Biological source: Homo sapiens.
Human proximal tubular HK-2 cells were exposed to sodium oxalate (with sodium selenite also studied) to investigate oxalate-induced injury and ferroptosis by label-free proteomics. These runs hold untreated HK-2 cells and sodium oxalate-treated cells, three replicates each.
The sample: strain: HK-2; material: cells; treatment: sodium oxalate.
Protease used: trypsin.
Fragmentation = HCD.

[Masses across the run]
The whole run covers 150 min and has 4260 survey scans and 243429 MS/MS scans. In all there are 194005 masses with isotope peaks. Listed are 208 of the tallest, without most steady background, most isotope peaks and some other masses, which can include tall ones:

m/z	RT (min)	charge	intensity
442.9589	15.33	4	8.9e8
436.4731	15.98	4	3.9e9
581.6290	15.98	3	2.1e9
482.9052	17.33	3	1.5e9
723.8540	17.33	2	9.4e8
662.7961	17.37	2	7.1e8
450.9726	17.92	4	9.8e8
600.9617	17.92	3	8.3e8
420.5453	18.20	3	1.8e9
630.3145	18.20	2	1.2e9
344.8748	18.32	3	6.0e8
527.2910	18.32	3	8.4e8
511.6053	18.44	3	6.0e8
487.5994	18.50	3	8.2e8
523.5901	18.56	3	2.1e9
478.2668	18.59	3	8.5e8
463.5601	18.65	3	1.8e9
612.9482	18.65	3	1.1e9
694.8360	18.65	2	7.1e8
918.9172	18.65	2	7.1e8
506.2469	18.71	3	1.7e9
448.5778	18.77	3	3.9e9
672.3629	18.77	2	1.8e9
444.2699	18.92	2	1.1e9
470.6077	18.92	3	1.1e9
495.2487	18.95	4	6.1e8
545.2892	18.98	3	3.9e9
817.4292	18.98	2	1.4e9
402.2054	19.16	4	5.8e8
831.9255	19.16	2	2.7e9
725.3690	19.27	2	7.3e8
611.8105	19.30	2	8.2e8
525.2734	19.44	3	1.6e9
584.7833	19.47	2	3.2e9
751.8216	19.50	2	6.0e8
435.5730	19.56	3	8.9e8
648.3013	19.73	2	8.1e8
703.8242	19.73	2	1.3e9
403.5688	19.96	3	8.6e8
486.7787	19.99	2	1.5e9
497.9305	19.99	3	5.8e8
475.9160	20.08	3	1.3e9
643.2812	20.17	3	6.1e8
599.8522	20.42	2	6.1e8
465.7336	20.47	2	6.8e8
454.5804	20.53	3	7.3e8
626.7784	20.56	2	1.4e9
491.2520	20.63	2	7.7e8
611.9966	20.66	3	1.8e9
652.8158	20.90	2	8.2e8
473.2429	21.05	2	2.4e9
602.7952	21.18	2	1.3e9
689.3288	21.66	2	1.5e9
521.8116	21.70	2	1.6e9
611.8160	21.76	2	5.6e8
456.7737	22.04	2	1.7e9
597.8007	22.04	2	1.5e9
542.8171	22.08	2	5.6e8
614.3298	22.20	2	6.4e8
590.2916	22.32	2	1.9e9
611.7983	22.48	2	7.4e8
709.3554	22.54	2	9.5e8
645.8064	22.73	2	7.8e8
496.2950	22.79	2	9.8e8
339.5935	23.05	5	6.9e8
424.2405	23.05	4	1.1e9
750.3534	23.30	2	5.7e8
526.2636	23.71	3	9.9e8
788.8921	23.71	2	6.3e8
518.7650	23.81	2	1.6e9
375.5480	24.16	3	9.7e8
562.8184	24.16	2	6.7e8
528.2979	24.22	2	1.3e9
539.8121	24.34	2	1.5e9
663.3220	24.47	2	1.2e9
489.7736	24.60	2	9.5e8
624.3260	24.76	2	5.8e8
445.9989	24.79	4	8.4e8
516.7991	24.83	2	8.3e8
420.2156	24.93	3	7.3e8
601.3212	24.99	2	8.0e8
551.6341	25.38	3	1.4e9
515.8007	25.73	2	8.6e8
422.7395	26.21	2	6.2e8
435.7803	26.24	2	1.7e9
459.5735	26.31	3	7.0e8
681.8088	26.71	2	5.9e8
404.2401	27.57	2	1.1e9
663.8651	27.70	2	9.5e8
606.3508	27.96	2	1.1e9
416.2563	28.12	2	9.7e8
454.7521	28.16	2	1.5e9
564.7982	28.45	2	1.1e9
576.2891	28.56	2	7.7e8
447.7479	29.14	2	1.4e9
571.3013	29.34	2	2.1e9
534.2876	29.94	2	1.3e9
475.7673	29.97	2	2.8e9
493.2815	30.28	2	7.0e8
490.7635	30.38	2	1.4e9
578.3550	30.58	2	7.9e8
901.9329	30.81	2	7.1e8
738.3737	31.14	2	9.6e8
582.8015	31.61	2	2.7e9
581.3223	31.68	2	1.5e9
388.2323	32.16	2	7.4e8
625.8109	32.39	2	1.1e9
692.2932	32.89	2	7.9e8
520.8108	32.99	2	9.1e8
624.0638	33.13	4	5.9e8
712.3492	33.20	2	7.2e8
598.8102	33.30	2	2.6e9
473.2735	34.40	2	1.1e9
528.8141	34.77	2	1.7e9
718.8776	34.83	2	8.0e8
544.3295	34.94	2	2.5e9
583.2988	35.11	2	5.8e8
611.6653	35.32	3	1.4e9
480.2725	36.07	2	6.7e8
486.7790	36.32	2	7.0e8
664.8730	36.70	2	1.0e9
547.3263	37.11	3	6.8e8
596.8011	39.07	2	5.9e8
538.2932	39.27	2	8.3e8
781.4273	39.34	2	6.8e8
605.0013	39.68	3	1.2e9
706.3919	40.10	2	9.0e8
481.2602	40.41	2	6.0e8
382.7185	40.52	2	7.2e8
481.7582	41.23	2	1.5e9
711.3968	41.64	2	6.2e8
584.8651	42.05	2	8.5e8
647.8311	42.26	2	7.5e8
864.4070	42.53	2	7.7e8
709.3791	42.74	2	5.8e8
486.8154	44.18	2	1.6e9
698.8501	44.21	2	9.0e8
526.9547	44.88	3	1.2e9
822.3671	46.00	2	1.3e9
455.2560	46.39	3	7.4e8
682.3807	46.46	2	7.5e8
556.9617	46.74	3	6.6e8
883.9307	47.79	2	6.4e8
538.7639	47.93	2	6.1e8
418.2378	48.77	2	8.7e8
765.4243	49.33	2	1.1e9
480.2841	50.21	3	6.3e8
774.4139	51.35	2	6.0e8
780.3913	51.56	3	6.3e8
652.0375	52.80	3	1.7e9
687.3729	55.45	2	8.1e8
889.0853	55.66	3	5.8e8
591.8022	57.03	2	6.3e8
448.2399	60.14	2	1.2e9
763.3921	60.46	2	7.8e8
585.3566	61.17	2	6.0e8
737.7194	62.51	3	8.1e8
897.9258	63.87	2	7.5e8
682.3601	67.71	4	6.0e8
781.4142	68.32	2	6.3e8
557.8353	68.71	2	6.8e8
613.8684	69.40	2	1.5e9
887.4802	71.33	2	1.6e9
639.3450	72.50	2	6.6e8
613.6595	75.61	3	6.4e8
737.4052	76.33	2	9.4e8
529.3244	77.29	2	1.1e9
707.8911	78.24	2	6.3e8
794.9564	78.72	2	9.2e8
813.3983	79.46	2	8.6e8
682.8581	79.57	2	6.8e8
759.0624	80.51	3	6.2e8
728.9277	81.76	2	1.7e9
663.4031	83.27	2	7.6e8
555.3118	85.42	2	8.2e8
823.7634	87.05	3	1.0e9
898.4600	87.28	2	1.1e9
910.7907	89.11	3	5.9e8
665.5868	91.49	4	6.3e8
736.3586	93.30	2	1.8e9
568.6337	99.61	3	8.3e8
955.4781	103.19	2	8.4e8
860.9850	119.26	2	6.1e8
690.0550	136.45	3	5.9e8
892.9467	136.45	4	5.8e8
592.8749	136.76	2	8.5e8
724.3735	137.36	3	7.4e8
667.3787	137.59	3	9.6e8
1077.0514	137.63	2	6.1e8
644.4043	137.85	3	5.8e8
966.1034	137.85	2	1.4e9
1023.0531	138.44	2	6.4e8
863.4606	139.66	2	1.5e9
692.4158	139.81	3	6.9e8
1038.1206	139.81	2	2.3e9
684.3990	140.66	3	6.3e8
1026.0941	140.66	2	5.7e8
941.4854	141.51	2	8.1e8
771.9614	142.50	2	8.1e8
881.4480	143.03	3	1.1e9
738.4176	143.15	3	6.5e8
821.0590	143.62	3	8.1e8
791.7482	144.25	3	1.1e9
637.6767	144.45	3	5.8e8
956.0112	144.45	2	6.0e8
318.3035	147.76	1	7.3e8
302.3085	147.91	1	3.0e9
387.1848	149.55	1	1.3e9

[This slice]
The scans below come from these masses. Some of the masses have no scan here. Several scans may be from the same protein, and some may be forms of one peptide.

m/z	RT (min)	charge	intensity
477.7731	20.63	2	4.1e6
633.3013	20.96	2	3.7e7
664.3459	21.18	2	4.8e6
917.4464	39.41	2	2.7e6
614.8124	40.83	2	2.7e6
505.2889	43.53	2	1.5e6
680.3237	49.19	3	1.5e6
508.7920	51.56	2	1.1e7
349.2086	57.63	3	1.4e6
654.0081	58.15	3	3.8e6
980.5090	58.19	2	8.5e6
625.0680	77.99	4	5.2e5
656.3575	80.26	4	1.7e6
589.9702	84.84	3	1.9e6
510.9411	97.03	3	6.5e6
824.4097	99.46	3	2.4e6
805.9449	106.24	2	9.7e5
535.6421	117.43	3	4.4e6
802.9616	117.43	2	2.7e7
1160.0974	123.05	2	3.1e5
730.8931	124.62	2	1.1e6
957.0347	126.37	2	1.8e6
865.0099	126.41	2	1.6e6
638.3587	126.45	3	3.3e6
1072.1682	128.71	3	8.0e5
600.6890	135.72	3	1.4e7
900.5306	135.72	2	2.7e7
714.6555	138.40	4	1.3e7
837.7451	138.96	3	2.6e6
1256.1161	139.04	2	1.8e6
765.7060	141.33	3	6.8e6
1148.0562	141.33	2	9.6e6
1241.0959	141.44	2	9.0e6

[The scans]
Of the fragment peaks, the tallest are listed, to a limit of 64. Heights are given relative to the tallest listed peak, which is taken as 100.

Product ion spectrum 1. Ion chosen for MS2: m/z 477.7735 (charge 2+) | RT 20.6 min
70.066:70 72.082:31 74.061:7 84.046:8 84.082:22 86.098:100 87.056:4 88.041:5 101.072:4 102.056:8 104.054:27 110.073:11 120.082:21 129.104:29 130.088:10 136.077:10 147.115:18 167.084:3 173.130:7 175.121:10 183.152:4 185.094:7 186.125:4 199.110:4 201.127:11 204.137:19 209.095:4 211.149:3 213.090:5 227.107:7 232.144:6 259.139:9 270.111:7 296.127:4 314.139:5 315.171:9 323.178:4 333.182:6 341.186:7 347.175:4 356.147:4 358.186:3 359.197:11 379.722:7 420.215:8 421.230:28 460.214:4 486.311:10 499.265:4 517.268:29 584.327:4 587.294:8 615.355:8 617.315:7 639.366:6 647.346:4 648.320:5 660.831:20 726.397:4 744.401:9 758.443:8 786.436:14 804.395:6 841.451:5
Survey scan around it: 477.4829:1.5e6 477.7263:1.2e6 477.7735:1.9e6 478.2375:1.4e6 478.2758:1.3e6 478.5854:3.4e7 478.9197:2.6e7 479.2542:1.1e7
Leading candidate: LPEEPITR - fairly high
Labelled peaks: imm P (70.066); imm T (74.061); imm E-H2O (84.046); imm L/I (86.098); imm E (102.056); y1 (175.121); a2 (183.152); b2 (211.149); y2-NH3 (259.139); y7(2+) (421.230); y4 (486.311); y5 (615.355); y6-H2O (726.397); y6 (744.401); y7 (841.451)
Probable co-eluting peptide: ISNRPAFMPSEGK (3+), giving y1 (147.115); b2 (201.127); y2 (204.137); b3 (315.171); y3 (333.182); y4 (420.215); y5 (517.268); b6 (639.366); b7 (786.436)

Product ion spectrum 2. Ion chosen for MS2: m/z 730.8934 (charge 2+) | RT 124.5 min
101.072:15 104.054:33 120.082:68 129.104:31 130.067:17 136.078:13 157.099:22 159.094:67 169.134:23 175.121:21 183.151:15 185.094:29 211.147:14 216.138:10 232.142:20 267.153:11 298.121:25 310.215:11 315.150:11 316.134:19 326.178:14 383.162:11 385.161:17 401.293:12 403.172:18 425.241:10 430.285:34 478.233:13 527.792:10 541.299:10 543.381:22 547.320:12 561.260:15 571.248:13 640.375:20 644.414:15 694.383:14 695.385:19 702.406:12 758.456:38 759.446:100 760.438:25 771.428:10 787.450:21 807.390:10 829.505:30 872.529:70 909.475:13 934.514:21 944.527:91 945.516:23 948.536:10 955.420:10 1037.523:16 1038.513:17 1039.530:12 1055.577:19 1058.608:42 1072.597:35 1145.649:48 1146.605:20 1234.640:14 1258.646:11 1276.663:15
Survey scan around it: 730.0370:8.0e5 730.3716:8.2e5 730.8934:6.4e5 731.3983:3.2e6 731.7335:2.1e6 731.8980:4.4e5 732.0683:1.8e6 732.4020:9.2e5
Leading candidate: SPMSWIGSVDILR - high
Labelled peaks: imm M (104.054); a2 (157.099); imm W (159.094); y1 (175.121); b2 (185.094); b3-H2O (298.121); b3 (316.134); b4-H2O (385.161); y3 (401.293); b4 (403.172); b5-H2O (571.248); y6 (702.406); y7 (759.446); y8 (872.529); y9 (1058.608); y10 (1145.649); y11-H2O (1258.646); y11 (1276.663)

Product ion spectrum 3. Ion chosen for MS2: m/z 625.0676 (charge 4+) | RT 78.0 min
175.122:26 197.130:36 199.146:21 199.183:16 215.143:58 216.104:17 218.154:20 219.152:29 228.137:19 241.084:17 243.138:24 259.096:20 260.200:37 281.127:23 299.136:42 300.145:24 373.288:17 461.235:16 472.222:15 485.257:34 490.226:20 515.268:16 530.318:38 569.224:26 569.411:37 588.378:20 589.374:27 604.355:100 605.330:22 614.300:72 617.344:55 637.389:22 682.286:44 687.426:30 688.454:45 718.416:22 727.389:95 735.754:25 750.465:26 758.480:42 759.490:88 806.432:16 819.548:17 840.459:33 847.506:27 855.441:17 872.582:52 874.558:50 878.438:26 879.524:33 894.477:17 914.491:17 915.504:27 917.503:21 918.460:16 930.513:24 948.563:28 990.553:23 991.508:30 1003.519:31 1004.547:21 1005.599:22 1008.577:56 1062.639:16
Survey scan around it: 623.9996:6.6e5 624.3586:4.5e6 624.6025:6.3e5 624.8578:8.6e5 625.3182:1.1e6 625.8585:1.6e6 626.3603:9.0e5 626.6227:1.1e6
Leading candidate: VVTNYNSAHDQNSNLLIEYFR - fairly high
Labelled peaks: y1 (175.122); b2 (199.146); y4-NH3(2+) (299.136); y3 (485.257); y4 (614.300); y5 (727.389); y6 (840.459)

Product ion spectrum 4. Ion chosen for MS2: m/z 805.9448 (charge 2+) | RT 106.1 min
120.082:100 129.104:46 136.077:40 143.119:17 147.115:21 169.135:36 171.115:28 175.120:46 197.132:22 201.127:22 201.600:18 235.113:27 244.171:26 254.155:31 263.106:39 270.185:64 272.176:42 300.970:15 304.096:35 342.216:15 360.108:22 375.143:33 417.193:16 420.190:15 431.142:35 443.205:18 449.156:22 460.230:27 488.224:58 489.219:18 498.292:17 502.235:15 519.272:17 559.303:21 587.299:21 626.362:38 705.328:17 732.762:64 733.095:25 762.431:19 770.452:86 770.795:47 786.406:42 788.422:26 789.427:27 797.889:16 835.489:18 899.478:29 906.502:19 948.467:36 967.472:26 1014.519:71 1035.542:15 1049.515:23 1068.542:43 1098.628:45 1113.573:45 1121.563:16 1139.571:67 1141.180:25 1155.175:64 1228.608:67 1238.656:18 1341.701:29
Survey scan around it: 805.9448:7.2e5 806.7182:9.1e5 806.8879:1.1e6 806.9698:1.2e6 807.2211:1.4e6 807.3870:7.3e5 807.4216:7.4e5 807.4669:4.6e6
Leading candidate: VGILDVDLC[Carbamidomethyl]GPSIPR - high
Labelled peaks: a2 (129.104); y1 (175.120); b3 (270.185); y2 (272.176); int(VDLC[Carbamidomethyl]) (488.224); b5 (498.292); y6 (626.362); y7 (786.406); y8 (899.478); y9 (1014.519); y10 (1113.573); b11-H2O (1121.563); b11 (1139.571); y11 (1228.608); y12 (1341.701)

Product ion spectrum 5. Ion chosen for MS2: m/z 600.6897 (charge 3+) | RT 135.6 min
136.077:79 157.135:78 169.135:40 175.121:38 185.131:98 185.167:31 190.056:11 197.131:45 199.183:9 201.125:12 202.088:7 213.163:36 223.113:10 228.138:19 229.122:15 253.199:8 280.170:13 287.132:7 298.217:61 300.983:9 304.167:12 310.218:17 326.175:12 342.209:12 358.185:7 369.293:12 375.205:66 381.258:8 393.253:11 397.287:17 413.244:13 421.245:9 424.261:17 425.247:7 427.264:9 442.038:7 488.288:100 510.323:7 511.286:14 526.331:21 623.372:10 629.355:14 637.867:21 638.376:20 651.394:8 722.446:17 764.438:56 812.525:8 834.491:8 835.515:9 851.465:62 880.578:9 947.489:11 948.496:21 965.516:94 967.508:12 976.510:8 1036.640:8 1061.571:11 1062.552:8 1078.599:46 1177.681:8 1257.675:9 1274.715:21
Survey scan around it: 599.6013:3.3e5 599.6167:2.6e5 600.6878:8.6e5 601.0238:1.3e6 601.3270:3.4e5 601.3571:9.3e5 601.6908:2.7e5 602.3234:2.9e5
Leading candidate: ALLVEPVINSYLLAER - high
Labelled peaks: imm Y (136.077); a2 (157.135); int(PV-CO) (169.135); y1 (175.121); b2 (185.131); int(LV-CO) (185.167); int(PV) (197.131); int(VE-CO) (201.125); int(LV) (213.163); int(IN) (228.138); int(VE) (229.122); y2-NH3 (287.132); b3 (298.217); y2 (304.167); int(PVI) (310.218); int(VEP) (326.175); int(LVE) (342.209); a4 (369.293); y3 (375.205); b4 (397.287); int(PVIN) (424.261); int(VEPV) (425.247); y4 (488.288); b5 (526.331); b6 (623.372); y11-NH3(2+) (629.355); y11(2+) (637.867); b7 (722.446); y6 (764.438); y7 (851.465); y8-H2O (947.489); y8-NH3 (948.496); y8 (965.516); y9-NH3 (1061.571); y9 (1078.599); y10 (1177.681); y11-NH3 (1257.675); y11 (1274.715)

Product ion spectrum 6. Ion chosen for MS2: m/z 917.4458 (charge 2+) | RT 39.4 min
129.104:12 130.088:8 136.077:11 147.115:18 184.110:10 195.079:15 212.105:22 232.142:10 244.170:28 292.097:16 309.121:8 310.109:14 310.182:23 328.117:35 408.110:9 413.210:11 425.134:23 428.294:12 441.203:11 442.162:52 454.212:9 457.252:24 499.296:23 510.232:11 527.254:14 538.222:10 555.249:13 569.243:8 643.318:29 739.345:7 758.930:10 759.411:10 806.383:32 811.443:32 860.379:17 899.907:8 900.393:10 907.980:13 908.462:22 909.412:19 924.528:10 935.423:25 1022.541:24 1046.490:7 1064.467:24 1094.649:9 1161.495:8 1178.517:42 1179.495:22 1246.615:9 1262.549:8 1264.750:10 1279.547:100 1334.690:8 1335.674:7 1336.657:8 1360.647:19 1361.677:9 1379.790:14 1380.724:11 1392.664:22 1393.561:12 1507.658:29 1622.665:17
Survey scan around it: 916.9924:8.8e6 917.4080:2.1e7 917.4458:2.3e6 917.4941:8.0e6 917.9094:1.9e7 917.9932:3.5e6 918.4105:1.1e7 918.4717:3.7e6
Leading candidate: VSGMVNC[Carbamidomethyl]NDDQGVLLGR - low
Labelled peaks: y2 (232.142); y12 (1360.647)

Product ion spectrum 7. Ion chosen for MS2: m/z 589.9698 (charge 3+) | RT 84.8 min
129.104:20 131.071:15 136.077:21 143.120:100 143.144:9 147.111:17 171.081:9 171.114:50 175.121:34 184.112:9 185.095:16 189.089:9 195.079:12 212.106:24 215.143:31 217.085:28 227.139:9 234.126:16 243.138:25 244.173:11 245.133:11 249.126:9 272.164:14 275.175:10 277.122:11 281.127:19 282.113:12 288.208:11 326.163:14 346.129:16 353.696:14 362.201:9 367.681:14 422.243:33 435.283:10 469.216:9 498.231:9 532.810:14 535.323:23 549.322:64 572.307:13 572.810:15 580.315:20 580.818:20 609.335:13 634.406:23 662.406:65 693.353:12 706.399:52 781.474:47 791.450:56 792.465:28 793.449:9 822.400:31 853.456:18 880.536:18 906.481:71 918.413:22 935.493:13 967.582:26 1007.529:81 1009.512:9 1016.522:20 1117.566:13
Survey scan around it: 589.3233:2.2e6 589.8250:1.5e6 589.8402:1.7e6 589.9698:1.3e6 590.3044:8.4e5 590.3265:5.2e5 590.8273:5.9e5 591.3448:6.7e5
Leading candidate: PDSTLHTYFPSFLSR - fairly high
Labelled peaks: imm Y (136.077); y1 (175.121); a2 (185.095); b2-H2O (195.079); b3-H2O (282.113); b6(2+) (326.163); y6(2+) (353.696); b7-H2O(2+) (367.681); y5 (609.335); y6 (706.399); y7 (853.456); y8 (1016.522); y9 (1117.566)

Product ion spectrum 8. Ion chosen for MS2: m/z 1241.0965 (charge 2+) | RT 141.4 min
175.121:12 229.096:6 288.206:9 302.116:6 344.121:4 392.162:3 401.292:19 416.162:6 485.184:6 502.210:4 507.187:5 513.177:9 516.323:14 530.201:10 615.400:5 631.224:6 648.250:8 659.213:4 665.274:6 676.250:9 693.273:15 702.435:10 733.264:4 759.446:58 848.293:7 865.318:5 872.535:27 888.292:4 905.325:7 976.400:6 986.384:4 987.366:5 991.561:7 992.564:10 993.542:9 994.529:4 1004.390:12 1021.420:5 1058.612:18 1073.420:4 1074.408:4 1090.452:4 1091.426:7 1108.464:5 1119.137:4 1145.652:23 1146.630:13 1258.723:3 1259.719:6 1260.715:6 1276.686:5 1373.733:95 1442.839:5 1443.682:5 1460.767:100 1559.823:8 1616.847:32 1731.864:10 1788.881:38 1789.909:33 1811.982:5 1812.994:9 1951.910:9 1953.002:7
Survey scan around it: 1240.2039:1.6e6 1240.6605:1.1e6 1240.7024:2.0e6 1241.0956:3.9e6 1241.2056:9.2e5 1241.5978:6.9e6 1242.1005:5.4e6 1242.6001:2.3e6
Compared with scan 2, the neutral mass is about 1020.41 Da heavier. The peaks in common include that scan's y1, y3, y7, y8, y9, y10 and y11.
Leading candidate: WDNNYGDGVSPMSWIGSVDILR - high
Labelled peaks: y1 (175.121); int(NN) (229.096); y2 (288.206); b2 (302.116); int(DNN) (344.121); int(NNY) (392.162); y3 (401.292); b3 (416.162); a4 (502.210); int(DNNY) (507.187); b4-NH3 (513.177); y4 (516.323); b4 (530.201); y5 (615.400); a5 (665.274); b5-NH3 (676.250); b5 (693.273); y6 (702.435); b6-NH3 (733.264); y7 (759.446); b7-NH3 (848.293); b7 (865.318); y8 (872.535); b8-NH3 (905.325); b9-NH3 (1004.390); b9 (1021.420); y9 (1058.612); b10-H2O (1090.452); b10-NH3 (1091.426); b10 (1108.464); y10 (1145.652); y11 (1276.686); y12 (1373.733); y13 (1460.767); y14 (1559.823); y15 (1616.847); y16 (1731.864); y17 (1788.881)

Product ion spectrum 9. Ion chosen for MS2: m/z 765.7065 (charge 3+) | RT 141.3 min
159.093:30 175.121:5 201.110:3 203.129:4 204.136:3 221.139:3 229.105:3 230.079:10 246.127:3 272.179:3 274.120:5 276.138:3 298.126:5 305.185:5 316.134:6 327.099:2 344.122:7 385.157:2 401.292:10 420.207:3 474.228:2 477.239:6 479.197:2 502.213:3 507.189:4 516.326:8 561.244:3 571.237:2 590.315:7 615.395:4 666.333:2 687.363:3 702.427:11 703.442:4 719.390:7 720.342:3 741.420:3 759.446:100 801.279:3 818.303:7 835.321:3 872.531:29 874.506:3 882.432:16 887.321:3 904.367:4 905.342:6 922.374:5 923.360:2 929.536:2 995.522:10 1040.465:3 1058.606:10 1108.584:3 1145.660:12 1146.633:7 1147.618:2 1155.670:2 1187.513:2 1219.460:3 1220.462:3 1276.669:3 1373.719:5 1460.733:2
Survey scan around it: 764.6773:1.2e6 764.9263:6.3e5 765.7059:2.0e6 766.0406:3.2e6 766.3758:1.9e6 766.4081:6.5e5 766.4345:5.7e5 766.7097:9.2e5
Relative to scan 8, this peptide measures about 186.08 Da lighter. The peaks in common include that scan's y5, y6, y7, y8, y9, y10, y11 and y12. Moved by the same mass: that scan's b3 to 230.079 (b2 here), b4 to 344.122 (b3 here), b5 to 507.189 (b4 here), b9 to 835.321 (b8 here), b10 to 922.374 (b9 here).
Leading candidate: DNNYGDGVSPMSWIGSVDILR - high
Labelled peaks: imm W (159.093); y1 (175.121); b2 (230.079); int(SW-CO) (246.127); int(SW) (274.120); int(SPM-H2O) (298.126); int(SPM) (316.134); b3-NH3 (327.099); b3 (344.122); y3 (401.292); int(PMSW) (502.213); b4 (507.189); y4 (516.326); y5 (615.395); y12(2+) (687.363); y6 (702.427); y7-H2O (741.420); y7 (759.446); b8-NH3 (818.303); b8 (835.321); y8 (872.531); b9-H2O (904.367); b9-NH3 (905.342); b9 (922.374); y9 (1058.606); y10 (1145.660); b12-H2O (1219.460); b12-NH3 (1220.462); y11 (1276.669); y12 (1373.719); y13 (1460.733)

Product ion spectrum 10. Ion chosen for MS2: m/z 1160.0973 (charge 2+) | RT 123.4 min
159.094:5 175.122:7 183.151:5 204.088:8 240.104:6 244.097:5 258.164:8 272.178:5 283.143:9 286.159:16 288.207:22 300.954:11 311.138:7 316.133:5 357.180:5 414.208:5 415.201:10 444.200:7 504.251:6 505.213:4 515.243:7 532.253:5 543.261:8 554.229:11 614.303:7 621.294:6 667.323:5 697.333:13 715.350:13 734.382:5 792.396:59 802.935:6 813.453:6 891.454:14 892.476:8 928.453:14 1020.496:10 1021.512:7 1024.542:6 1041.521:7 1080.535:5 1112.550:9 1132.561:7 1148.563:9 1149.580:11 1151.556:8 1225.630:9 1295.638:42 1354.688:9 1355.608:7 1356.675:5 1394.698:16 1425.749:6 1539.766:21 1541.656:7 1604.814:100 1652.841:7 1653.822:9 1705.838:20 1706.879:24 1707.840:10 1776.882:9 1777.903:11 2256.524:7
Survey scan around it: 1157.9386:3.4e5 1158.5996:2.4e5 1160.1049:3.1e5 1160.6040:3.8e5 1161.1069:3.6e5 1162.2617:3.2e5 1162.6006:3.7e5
Leading candidate: VWEQATPLVFQEVPYEDIR - fairly high
Labelled peaks: imm W (159.094); y1 (175.122); a2 (258.164); b2 (286.159); y2 (288.207); int(WE) (316.133); int(QEV) (357.180); b3 (415.201); int(VFQE) (504.251); y4-NH3 (515.243); b4 (543.261); b5 (614.303); b6-H2O (697.333); b6 (715.350); y6 (792.396); y13(2+) (802.935); y7 (891.454); y8 (1020.496); b9 (1024.542); y9 (1148.563); prec-NH3(2+) (1151.556); y10 (1295.638); y11 (1394.698); y13 (1604.814); y15 (1776.882)

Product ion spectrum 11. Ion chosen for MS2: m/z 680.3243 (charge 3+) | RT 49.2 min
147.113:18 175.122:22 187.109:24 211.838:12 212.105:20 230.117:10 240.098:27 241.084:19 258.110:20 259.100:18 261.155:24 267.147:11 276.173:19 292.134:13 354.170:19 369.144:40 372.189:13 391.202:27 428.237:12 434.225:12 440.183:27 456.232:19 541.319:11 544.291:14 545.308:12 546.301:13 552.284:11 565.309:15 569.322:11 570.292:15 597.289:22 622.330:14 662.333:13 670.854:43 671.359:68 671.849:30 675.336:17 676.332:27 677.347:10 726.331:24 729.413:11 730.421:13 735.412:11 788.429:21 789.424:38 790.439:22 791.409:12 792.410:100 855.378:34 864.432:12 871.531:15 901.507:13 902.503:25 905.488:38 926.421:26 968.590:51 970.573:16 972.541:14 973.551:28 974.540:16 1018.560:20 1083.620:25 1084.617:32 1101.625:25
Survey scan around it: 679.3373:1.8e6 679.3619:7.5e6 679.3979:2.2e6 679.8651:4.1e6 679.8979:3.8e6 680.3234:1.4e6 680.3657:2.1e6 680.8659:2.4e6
Leading candidate: DVFAHITNNTAEEYVC[Carbamidomethyl]R - fairly high
Labelled peaks: y1 (175.122); a2 (187.109); y3 (434.225); y4 (597.289); y5 (726.331); y6 (855.378); y7 (926.421)

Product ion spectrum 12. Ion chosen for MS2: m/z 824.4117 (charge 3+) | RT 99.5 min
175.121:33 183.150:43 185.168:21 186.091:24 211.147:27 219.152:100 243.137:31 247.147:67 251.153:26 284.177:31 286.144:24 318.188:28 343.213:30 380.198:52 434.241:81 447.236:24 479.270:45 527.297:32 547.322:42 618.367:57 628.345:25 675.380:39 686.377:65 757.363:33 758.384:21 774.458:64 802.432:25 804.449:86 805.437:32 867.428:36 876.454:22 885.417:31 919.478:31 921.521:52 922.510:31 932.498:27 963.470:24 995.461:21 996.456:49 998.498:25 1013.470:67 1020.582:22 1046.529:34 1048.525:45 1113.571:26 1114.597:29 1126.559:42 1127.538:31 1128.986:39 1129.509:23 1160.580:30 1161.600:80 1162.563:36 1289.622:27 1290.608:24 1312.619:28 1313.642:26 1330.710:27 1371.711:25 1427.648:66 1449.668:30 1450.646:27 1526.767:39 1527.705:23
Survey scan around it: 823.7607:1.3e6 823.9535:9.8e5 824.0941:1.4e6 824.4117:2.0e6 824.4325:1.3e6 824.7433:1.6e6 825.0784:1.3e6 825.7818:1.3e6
Leading candidate: VFAEVNADVVDWIQQDDGSVHK - high
Labelled peaks: a2 (219.152); b2 (247.147); y2 (284.177); int(ADV) (286.144); b3 (318.188); b4 (447.236); y5 (527.297); y7 (757.363); y8 (885.417); y17(2+) (963.470); y9-H2O (995.461); y9-NH3 (996.456); y9 (1013.470); y10 (1126.559); y11 (1312.619); y12 (1427.648); y13 (1526.767)

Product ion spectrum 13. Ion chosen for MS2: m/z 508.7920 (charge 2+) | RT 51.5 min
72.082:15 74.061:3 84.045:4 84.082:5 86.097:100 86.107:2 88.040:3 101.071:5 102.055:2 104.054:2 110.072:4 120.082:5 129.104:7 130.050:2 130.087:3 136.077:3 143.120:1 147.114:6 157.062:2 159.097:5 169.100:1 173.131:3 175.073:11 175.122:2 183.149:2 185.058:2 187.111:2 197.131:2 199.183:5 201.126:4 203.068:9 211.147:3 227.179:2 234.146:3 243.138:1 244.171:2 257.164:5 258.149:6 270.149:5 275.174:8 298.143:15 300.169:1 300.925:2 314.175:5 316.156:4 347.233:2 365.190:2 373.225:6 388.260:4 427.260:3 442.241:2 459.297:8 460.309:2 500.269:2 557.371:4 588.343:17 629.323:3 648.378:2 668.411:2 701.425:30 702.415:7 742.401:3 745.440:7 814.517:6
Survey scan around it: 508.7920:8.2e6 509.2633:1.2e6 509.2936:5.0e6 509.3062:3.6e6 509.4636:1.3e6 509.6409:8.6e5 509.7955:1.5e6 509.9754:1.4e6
Leading candidate: DSILEAIQK - high
Labelled peaks: imm E-H2O (84.045); imm K-NH3 (84.082); imm L/I (86.097); a1 (88.040); imm Q (101.071); imm E (102.055); y1-H2O (129.104); y1-NH3 (130.087); y1 (147.114); int(SI-CO) (173.131); a2 (175.073); b2-H2O (185.058); int(IL-CO) (199.183); int(SI) (201.126); b2 (203.068); int(IL) (227.179); int(LE) (243.138); y2-H2O (257.164); y2-NH3 (258.149); y2 (275.174); b3-H2O (298.143); int(LEA) (314.175); b3 (316.156); y3 (388.260); int(ILEA) (427.260); y4 (459.297); prec-NH3(2+) (500.269); y5 (588.343); b6 (629.323); y6 (701.425); b7 (742.401); y7 (814.517)

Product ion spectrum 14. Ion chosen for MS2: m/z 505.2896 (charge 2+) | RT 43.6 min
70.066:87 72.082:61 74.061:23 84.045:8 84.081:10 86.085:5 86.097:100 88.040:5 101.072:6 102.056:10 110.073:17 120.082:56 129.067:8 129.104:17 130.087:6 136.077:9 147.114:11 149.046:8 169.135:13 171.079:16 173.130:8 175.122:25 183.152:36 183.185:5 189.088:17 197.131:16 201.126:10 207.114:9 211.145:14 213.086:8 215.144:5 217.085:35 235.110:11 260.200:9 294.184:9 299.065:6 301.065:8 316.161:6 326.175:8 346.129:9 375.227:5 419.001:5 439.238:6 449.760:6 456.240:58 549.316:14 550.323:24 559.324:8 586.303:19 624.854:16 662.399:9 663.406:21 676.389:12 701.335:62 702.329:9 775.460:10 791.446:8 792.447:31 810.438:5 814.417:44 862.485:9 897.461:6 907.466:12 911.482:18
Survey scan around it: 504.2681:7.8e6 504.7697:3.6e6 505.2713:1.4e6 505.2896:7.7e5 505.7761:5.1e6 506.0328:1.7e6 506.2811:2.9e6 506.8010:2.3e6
Leading candidate: FSVTTVDLK - fairly high
Labelled peaks: imm V (72.082); imm T (74.061); imm K-NH3 (84.081); imm L/I (86.097); imm D (88.040); imm F (120.082); y1-H2O (129.104); y1-NH3 (130.087); y1 (147.114); a2 (207.114); b2 (235.110); y2 (260.200); b3-H2O (316.161); y3 (375.227); y6 (676.389); y7 (775.460); y8 (862.485)

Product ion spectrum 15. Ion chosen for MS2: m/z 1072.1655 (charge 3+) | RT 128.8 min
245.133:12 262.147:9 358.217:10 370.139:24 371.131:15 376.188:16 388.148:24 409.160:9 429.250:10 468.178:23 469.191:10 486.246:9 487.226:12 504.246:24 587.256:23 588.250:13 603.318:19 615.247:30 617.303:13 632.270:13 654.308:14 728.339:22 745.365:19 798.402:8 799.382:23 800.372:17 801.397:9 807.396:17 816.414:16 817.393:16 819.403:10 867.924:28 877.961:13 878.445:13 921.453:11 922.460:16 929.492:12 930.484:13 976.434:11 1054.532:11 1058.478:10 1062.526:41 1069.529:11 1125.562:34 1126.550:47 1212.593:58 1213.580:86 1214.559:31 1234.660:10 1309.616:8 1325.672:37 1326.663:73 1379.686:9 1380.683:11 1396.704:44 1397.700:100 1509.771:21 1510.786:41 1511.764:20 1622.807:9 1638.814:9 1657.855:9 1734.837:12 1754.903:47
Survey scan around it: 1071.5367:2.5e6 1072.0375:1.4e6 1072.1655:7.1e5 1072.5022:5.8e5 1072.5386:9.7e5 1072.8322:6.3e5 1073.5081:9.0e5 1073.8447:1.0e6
Leading candidate: EPSMNLEWLYGC[Carbamidomethyl]PPPYHTFEEPVYMK - low
Labelled peaks: y13(2+) (819.403); y14(2+) (867.924); y16(2+) (976.434); y14 (1734.837)

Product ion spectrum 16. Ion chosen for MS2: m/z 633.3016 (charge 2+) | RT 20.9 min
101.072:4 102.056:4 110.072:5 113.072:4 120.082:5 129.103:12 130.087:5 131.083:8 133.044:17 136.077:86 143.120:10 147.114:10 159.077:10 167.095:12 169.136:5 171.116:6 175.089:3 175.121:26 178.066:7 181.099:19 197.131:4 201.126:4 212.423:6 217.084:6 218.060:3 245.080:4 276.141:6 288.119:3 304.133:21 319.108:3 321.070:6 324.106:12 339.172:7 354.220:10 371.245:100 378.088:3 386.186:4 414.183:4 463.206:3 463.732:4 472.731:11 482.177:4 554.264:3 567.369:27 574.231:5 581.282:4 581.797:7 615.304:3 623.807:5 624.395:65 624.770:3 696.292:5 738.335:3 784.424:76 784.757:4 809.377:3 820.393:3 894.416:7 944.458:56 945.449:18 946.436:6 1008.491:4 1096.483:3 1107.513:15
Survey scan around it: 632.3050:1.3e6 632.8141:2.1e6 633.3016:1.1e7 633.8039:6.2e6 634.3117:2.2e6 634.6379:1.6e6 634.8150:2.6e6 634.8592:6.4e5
Leading candidate: GTYC[Carbamidomethyl]C[Carbamidomethyl]GPVPVR - high
Labelled peaks: a2 (131.083); imm C(cam) (133.044); imm Y (136.077); b2 (159.077); int(PV-CO) (169.136); y1 (175.121); int(PV) (197.131); b3-H2O (304.133); int(C[Carbamidomethyl]C[Carbamidomethyl]) (321.070); int(YC[Carbamidomethyl]) (324.106); y3-NH3 (354.220); y3 (371.245); int(C[Carbamidomethyl]GPV) (414.183); y8(2+) (472.731); b4 (482.177); y9(2+) (554.264); y5 (567.369); y6 (624.395); y7 (784.424); y8 (944.458); y9 (1107.513)

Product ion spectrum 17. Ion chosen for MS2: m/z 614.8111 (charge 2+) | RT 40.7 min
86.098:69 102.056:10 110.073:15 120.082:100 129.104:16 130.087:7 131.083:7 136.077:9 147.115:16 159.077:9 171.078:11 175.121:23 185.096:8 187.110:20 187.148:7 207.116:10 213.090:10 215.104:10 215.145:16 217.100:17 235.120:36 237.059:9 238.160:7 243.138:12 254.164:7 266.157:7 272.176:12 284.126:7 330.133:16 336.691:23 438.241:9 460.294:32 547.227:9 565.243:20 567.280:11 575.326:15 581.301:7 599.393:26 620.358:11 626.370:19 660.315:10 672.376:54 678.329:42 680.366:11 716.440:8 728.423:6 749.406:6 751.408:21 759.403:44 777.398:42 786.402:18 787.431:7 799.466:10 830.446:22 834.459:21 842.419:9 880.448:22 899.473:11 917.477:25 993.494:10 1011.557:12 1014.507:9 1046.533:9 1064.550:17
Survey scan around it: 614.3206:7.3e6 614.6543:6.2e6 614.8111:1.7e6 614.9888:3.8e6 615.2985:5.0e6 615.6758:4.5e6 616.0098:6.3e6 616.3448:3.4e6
Against scan 4, the neutral mass is about 382.27 Da lighter. Shared peaks include scan 4's y1, y2, y6, y7, y8 and y9.
Leading candidate: DVDLC[Carbamidomethyl]GPSIPR - fairly high
Labelled peaks: imm L/I (86.098); y1 (175.121); a2 (187.110); b2 (215.104); y2-H2O (254.164); y2 (272.176); b3 (330.133); y6 (626.370); y7 (786.402); y8 (899.473); y9 (1014.507)

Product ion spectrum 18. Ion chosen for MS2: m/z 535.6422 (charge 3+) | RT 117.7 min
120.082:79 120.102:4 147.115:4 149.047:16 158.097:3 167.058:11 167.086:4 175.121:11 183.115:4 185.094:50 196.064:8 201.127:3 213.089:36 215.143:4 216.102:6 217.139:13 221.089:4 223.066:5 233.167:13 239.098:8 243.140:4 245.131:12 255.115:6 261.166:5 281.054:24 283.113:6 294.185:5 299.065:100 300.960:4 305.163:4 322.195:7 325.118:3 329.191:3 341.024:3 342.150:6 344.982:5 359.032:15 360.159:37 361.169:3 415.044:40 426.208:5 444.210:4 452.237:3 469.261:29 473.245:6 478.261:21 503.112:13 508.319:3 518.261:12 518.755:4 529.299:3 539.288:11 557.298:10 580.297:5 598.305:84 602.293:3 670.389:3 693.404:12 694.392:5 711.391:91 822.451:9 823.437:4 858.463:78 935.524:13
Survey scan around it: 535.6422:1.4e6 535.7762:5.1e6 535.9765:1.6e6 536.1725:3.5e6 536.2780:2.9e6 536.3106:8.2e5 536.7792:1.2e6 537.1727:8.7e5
Leading candidate: INTDLLPTSYQLVK - fairly high
Labelled peaks: y1 (147.115); b3 (329.191); b4-H2O (426.208); b4 (444.210); a5 (529.299); b5-H2O (539.288); b5 (557.298); b6 (670.389); y8 (935.524)

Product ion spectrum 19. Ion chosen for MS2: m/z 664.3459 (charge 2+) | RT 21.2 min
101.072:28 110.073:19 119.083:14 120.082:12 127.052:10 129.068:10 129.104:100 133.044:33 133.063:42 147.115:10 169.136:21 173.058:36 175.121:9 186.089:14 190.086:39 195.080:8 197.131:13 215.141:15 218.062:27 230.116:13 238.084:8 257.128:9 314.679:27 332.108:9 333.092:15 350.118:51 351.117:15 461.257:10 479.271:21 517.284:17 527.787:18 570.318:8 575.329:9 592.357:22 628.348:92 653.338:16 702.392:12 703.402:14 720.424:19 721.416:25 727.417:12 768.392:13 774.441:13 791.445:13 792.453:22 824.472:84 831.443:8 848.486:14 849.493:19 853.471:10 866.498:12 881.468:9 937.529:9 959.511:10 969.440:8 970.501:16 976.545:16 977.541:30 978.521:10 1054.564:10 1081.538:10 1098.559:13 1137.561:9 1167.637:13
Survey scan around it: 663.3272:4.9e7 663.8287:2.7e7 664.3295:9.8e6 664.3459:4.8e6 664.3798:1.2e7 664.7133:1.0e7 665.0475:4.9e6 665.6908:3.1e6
Leading candidate: TQQGFIYQGSAK - low
Labelled peaks: imm Q (101.072); imm F (120.082); y1-H2O (129.104); y1 (147.115); b2 (230.116); y6 (653.338); y9 (970.501); y10-NH3 (1081.538); y10 (1098.559)

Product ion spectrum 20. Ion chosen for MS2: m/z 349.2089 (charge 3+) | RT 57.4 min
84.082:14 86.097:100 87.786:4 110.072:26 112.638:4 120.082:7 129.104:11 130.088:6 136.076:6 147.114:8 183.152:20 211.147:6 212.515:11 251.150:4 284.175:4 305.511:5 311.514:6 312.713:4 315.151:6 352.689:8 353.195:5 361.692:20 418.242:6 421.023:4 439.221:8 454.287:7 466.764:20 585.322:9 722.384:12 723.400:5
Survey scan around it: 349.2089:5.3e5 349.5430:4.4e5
Leading candidate: LPLHMGLHK - high
Labelled peaks: imm K-NH3 (84.082); imm L/I (86.097); imm H (110.072); y1-H2O (129.104); y1-NH3 (130.088); y1 (147.114); a2 (183.152); b2 (211.147); y2 (284.175); y8(3+) (311.514); y6(2+) (361.692); y7(2+) (418.242); y4 (454.287); y8(2+) (466.764); y5 (585.322); y6 (722.384)

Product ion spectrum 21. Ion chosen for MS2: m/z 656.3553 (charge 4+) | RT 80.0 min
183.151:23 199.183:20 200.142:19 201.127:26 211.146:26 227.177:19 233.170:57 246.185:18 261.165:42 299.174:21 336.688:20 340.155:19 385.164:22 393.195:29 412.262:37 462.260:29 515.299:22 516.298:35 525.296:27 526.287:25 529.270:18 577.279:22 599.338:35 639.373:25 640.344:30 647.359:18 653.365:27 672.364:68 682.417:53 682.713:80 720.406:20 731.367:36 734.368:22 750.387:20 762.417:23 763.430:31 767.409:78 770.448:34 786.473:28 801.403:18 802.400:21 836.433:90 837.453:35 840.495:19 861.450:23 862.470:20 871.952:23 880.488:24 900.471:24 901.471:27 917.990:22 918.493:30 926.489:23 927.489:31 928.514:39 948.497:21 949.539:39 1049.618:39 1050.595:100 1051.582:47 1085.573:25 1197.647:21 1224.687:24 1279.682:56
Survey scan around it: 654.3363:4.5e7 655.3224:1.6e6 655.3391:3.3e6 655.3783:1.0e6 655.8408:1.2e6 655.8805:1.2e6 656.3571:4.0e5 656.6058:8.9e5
Leading candidate: KPADLQNLAPGTHPPFITFN[Deamidated]SEVK - fairly high
Labelled peaks: y2 (246.185); int(NLA) (299.174); int(PGTH) (393.195); y4 (462.260); b5 (525.296); y5 (577.279); y11(2+) (640.344); b6 (653.365); b13(2+) (672.364); b19(3+) (682.713); b7-NH3 (750.387); b7 (767.409); y15(2+) (836.433); b8-H2O (862.470); y16(2+) (871.952); b8 (880.488); y9 (1085.573); y11 (1279.682)

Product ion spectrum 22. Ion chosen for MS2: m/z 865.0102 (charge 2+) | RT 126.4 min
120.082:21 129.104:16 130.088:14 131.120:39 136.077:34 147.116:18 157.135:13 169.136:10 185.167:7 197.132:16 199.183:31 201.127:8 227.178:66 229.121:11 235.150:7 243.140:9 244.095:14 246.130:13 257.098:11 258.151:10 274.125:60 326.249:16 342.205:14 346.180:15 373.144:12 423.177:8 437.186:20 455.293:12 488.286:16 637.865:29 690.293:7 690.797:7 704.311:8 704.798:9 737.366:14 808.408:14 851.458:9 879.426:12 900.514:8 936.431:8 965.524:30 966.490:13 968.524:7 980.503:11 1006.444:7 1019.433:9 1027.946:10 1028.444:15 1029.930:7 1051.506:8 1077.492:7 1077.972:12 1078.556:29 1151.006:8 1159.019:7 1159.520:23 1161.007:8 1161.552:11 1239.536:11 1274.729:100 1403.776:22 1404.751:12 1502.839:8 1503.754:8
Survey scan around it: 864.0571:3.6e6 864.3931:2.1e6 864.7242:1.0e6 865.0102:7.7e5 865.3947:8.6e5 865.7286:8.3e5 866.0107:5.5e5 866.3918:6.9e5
Against scan 5, the neutral mass is about 71.04 Da lighter. The peaks in common include that scan's y4, y8, y11 and y11(2+). Moved by the same mass: that scan's b3 to 227.178 (b2 here), b4 to 326.249 (b3 here), b5 to 455.293 (b4 here).
Leading candidate: LLVEPVINSYLLAER - fairly high
Labelled peaks: imm Y (136.077); a2 (199.183); b2 (227.178); b3 (326.249); int(LVE) (342.205); b4 (455.293); y4 (488.286); y11(2+) (637.865); y8 (965.524); y11 (1274.729); y12 (1403.776); y13 (1502.839)

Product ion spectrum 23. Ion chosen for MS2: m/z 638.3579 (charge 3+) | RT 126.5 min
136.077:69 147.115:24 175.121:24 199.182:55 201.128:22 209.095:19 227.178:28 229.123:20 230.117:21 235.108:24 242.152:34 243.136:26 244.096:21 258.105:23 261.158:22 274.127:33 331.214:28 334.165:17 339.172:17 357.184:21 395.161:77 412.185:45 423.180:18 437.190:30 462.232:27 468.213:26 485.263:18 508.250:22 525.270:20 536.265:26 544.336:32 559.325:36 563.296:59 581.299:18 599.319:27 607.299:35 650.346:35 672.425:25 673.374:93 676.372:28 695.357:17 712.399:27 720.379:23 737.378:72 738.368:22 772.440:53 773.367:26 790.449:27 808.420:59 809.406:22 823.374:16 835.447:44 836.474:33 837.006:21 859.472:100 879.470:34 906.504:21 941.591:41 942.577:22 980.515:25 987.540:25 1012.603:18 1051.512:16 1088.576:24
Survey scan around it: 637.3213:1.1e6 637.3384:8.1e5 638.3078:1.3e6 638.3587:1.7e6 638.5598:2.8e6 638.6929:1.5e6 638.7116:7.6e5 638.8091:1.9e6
Leading candidate: ENLELILTQSVENVGVR - high
Labelled peaks: y1 (175.121); b2 (244.096); y3 (331.214); b3-H2O (339.172); b3 (357.184); b4-H2O (468.213); y9-H2O(2+) (485.263); y5 (544.336); b5-H2O (581.299); b5 (599.319); y6 (673.374); b6 (712.399); y7 (772.440); y8 (859.472); y9 (987.540); y10 (1088.576)
Probable co-eluting peptide: LC[Carbamidomethyl]YVALDFEQEMATAASSSSLEK (4+), giving y1 (147.115); b2 (274.127); b3 (437.190); b5 (607.299); y6 (650.346); y7 (737.378); y8 (808.420)

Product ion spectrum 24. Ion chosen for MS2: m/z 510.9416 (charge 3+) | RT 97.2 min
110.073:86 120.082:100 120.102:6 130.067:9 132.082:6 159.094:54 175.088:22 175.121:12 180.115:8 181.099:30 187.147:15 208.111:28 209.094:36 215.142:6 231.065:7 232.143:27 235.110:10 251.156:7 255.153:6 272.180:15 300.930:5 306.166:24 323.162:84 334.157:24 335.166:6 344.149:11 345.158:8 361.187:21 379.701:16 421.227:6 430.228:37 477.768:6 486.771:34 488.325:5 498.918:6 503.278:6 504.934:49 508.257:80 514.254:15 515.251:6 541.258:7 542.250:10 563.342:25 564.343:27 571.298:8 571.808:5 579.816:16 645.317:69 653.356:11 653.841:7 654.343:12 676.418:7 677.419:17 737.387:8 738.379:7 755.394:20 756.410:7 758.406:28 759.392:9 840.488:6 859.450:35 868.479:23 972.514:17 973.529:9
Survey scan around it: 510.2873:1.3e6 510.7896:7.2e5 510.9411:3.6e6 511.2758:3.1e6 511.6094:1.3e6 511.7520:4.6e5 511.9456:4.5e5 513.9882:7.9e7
Leading candidate: QPFWLTLHFEGR - high
Labelled peaks: imm H (110.073); imm F (120.082); imm W (159.094); y1 (175.121); y3(2+) (181.099); int(LT-CO) (187.147); b2-H2O (208.111); b2-NH3 (209.094); int(LT) (215.142); y2 (232.143); int(FW-CO) (306.166); y5(2+) (323.162); int(FW) (334.157); y3 (361.187); y6(2+) (379.701); y7-H2O(2+) (421.227); y7(2+) (430.228); y8-H2O(2+) (477.768); y8(2+) (486.771); b8-H2O(2+) (503.278); prec-H2O(3+) (504.934); y4 (508.257); b4-H2O (541.258); b4-NH3 (542.250); y9-NH3(2+) (571.298); y9(2+) (579.816); y5 (645.317); b5-H2O (654.343); b6-H2O (755.394); y6 (758.406); y7 (859.450); b7-H2O (868.479)

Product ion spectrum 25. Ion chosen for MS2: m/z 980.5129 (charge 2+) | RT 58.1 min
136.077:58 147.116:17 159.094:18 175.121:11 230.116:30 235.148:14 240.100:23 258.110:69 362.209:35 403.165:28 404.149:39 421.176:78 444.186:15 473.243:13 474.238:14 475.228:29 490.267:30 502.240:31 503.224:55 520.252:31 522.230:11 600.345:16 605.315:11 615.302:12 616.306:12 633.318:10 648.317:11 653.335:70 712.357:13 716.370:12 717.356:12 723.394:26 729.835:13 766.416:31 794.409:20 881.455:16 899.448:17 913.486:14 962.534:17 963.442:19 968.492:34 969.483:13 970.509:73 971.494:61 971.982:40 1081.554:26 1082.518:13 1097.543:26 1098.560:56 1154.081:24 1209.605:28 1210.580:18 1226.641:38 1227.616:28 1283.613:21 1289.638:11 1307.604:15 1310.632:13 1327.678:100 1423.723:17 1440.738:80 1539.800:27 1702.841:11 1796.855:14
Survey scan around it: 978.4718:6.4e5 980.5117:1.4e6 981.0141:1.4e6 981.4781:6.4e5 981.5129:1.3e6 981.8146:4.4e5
Leading candidate: QEYVLTQQGFIYQGSAK - high
Labelled peaks: imm Y (136.077); y1 (147.116); a2 (230.116); b2-H2O (240.100); b2 (258.110); y4 (362.209); b3-H2O (403.165); b3-NH3 (404.149); b3 (421.176); y5-NH3 (473.243); y5 (490.267); b4-H2O (502.240); b4-NH3 (503.224); b4 (520.252); y11-NH3(2+) (605.315); b5-NH3 (616.306); b5 (633.318); y6 (653.335); y13-NH3(2+) (712.357); b6-H2O (716.370); b6-NH3 (717.356); y7 (766.416); y8 (913.486); y9 (970.509); prec-H2O(2+) (971.494); prec-NH3(2+) (971.982); y10-NH3 (1081.554); y10 (1098.560); y11-NH3 (1209.605); y11 (1226.641); b11-H2O (1289.638); y12-NH3 (1310.632); y12 (1327.678); y13-NH3 (1423.723); y13 (1440.738); y14 (1539.800); b16-NH3 (1796.855)

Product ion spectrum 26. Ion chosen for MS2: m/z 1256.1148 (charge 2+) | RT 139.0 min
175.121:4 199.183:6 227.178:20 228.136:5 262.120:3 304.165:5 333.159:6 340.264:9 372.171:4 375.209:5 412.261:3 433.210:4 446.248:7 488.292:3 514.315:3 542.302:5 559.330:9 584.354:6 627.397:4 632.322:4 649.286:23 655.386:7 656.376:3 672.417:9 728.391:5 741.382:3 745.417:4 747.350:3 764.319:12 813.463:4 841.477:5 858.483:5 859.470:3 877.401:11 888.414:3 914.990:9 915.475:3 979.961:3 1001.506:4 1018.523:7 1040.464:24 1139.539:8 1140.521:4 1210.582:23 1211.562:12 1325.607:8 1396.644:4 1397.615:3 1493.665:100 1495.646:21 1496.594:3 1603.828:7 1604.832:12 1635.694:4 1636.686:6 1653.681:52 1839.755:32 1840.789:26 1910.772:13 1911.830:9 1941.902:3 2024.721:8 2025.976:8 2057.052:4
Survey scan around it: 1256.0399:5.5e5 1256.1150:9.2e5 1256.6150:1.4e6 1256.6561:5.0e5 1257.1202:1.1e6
Leading candidate: ILLFNAWC[Carbamidomethyl]PADAVYLDSEEER - high
Labelled peaks: y1 (175.121); a2 (199.183); b2 (227.178); int(FN) (262.120); y2 (304.165); int(FNA) (333.159); b3 (340.264); int(NAW) (372.171); int(LFN) (375.209); y3 (433.210); int(LFNA) (446.248); int(LLFN) (488.292); b5-NH3 (584.354); y5 (649.286); b6-NH3 (655.386); b6 (672.417); y13(2+) (747.350); y6 (764.319); b7-NH3 (841.477); b7 (858.483); y7 (877.401); b8-NH3 (1001.506); b8 (1018.523); y8 (1040.464); y9 (1139.539); y10 (1210.582); y11 (1325.607); y12 (1396.644); y14-H2O (1635.694); y14-NH3 (1636.686)

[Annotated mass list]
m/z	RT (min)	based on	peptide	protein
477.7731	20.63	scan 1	LPEEPITR	MRPL9
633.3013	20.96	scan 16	GTYC[Carbamidomethyl]C[Carbamidomethyl]GPVPVR	TGM2
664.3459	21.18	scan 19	TQQGFIYQGSAK (uncertain)	TGM2, if the peptide is right
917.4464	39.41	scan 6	VSGMVNC[Carbamidomethyl]NDDQGVLLGR (uncertain)	TGM2, if the peptide is right
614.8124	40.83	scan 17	DVDLC[Carbamidomethyl]GPSIPR	NUBP2
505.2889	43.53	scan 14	FSVTTVDLK	CLIC4
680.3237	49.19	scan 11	DVFAHITNNTAEEYVC[Carbamidomethyl]R	TGM2
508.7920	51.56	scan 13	DSILEAIQK	NDUFV2
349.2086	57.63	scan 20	LPLHMGLHK	TGM2
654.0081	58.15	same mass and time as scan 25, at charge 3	QEYVLTQQGFIYQGSAK	TGM2
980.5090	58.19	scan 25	QEYVLTQQGFIYQGSAK	TGM2
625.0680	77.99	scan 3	VVTNYNSAHDQNSNLLIEYFR	TGM2
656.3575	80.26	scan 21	KPADLQNLAPGTHPPFITFN[Deamidated]SEVK	CLIC4
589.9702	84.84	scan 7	PDSTLHTYFPSFLSR	TMEM214
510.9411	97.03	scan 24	QPFWLTLHFEGR	TGM2
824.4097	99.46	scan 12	VFAEVNADVVDWIQQDDGSVHK	TGM2
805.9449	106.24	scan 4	VGILDVDLC[Carbamidomethyl]GPSIPR	NUBP2
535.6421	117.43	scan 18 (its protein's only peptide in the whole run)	INTDLLPTSYQLVK	DSEL (rests on one peptide)
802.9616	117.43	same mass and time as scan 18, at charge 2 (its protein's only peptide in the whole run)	INTDLLPTSYQLVK	DSEL (rests on one peptide)
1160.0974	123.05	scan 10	VWEQATPLVFQEVPYEDIR	MMP15
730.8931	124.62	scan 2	SPMSWIGSVDILR	TGM2
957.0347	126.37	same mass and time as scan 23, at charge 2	ENLELILTQSVENVGVR	MRPL9
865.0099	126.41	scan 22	LLVEPVINSYLLAER	TGM2
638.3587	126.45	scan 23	ENLELILTQSVENVGVR	MRPL9
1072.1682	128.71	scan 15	EPSMNLEWLYGC[Carbamidomethyl]PPPYHTFEEPVYMK (only a guess)	MT-CO1, if the peptide is right
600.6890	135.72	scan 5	ALLVEPVINSYLLAER	TGM2
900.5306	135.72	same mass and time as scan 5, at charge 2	ALLVEPVINSYLLAER	TGM2
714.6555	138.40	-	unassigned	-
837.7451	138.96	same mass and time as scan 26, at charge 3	ILLFNAWC[Carbamidomethyl]PADAVYLDSEEER	TGM2
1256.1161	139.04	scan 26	ILLFNAWC[Carbamidomethyl]PADAVYLDSEEER	TGM2
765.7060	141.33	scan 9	DNNYGDGVSPMSWIGSVDILR	TGM2
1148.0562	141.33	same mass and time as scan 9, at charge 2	DNNYGDGVSPMSWIGSVDILR	TGM2
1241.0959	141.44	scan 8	WDNNYGDGVSPMSWIGSVDILR	TGM2

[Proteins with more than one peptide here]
- Scans 1 and 23: 2 peptides of Large ribosomal subunit protein bL9m (MRPL9, Q9BYD2). These scans cover residues 92-108 and 208-215 of its 267 residues.
- Scans 2, 3, 5, 8, 9, 11, 12, 16, 20, 22, 24, 25 and 26: 13 peptides of Protein-glutamine gamma-glutamyltransferase 2 (TGM2, P21980). These scans cover residues 37-48, 136-173, 241-262, 297-317, 367-377, 393-414, 490-506, 565-580 and 655-663 of its 687 residues. Scans 6 and 19 may belong here too.
- Scans 4 and 17: 2 peptides of Cytosolic Fe-S cluster assembly factor NUBP2 (NUBP2, Q9Y5Y2). These scans cover residues 46-60 of its 271 residues.
- Scans 14 and 21: 2 peptides of Chloride intracellular channel protein 4 (CLIC4, Q9Y696). These scans cover residues 52-60 and 62-85 of its 253 residues.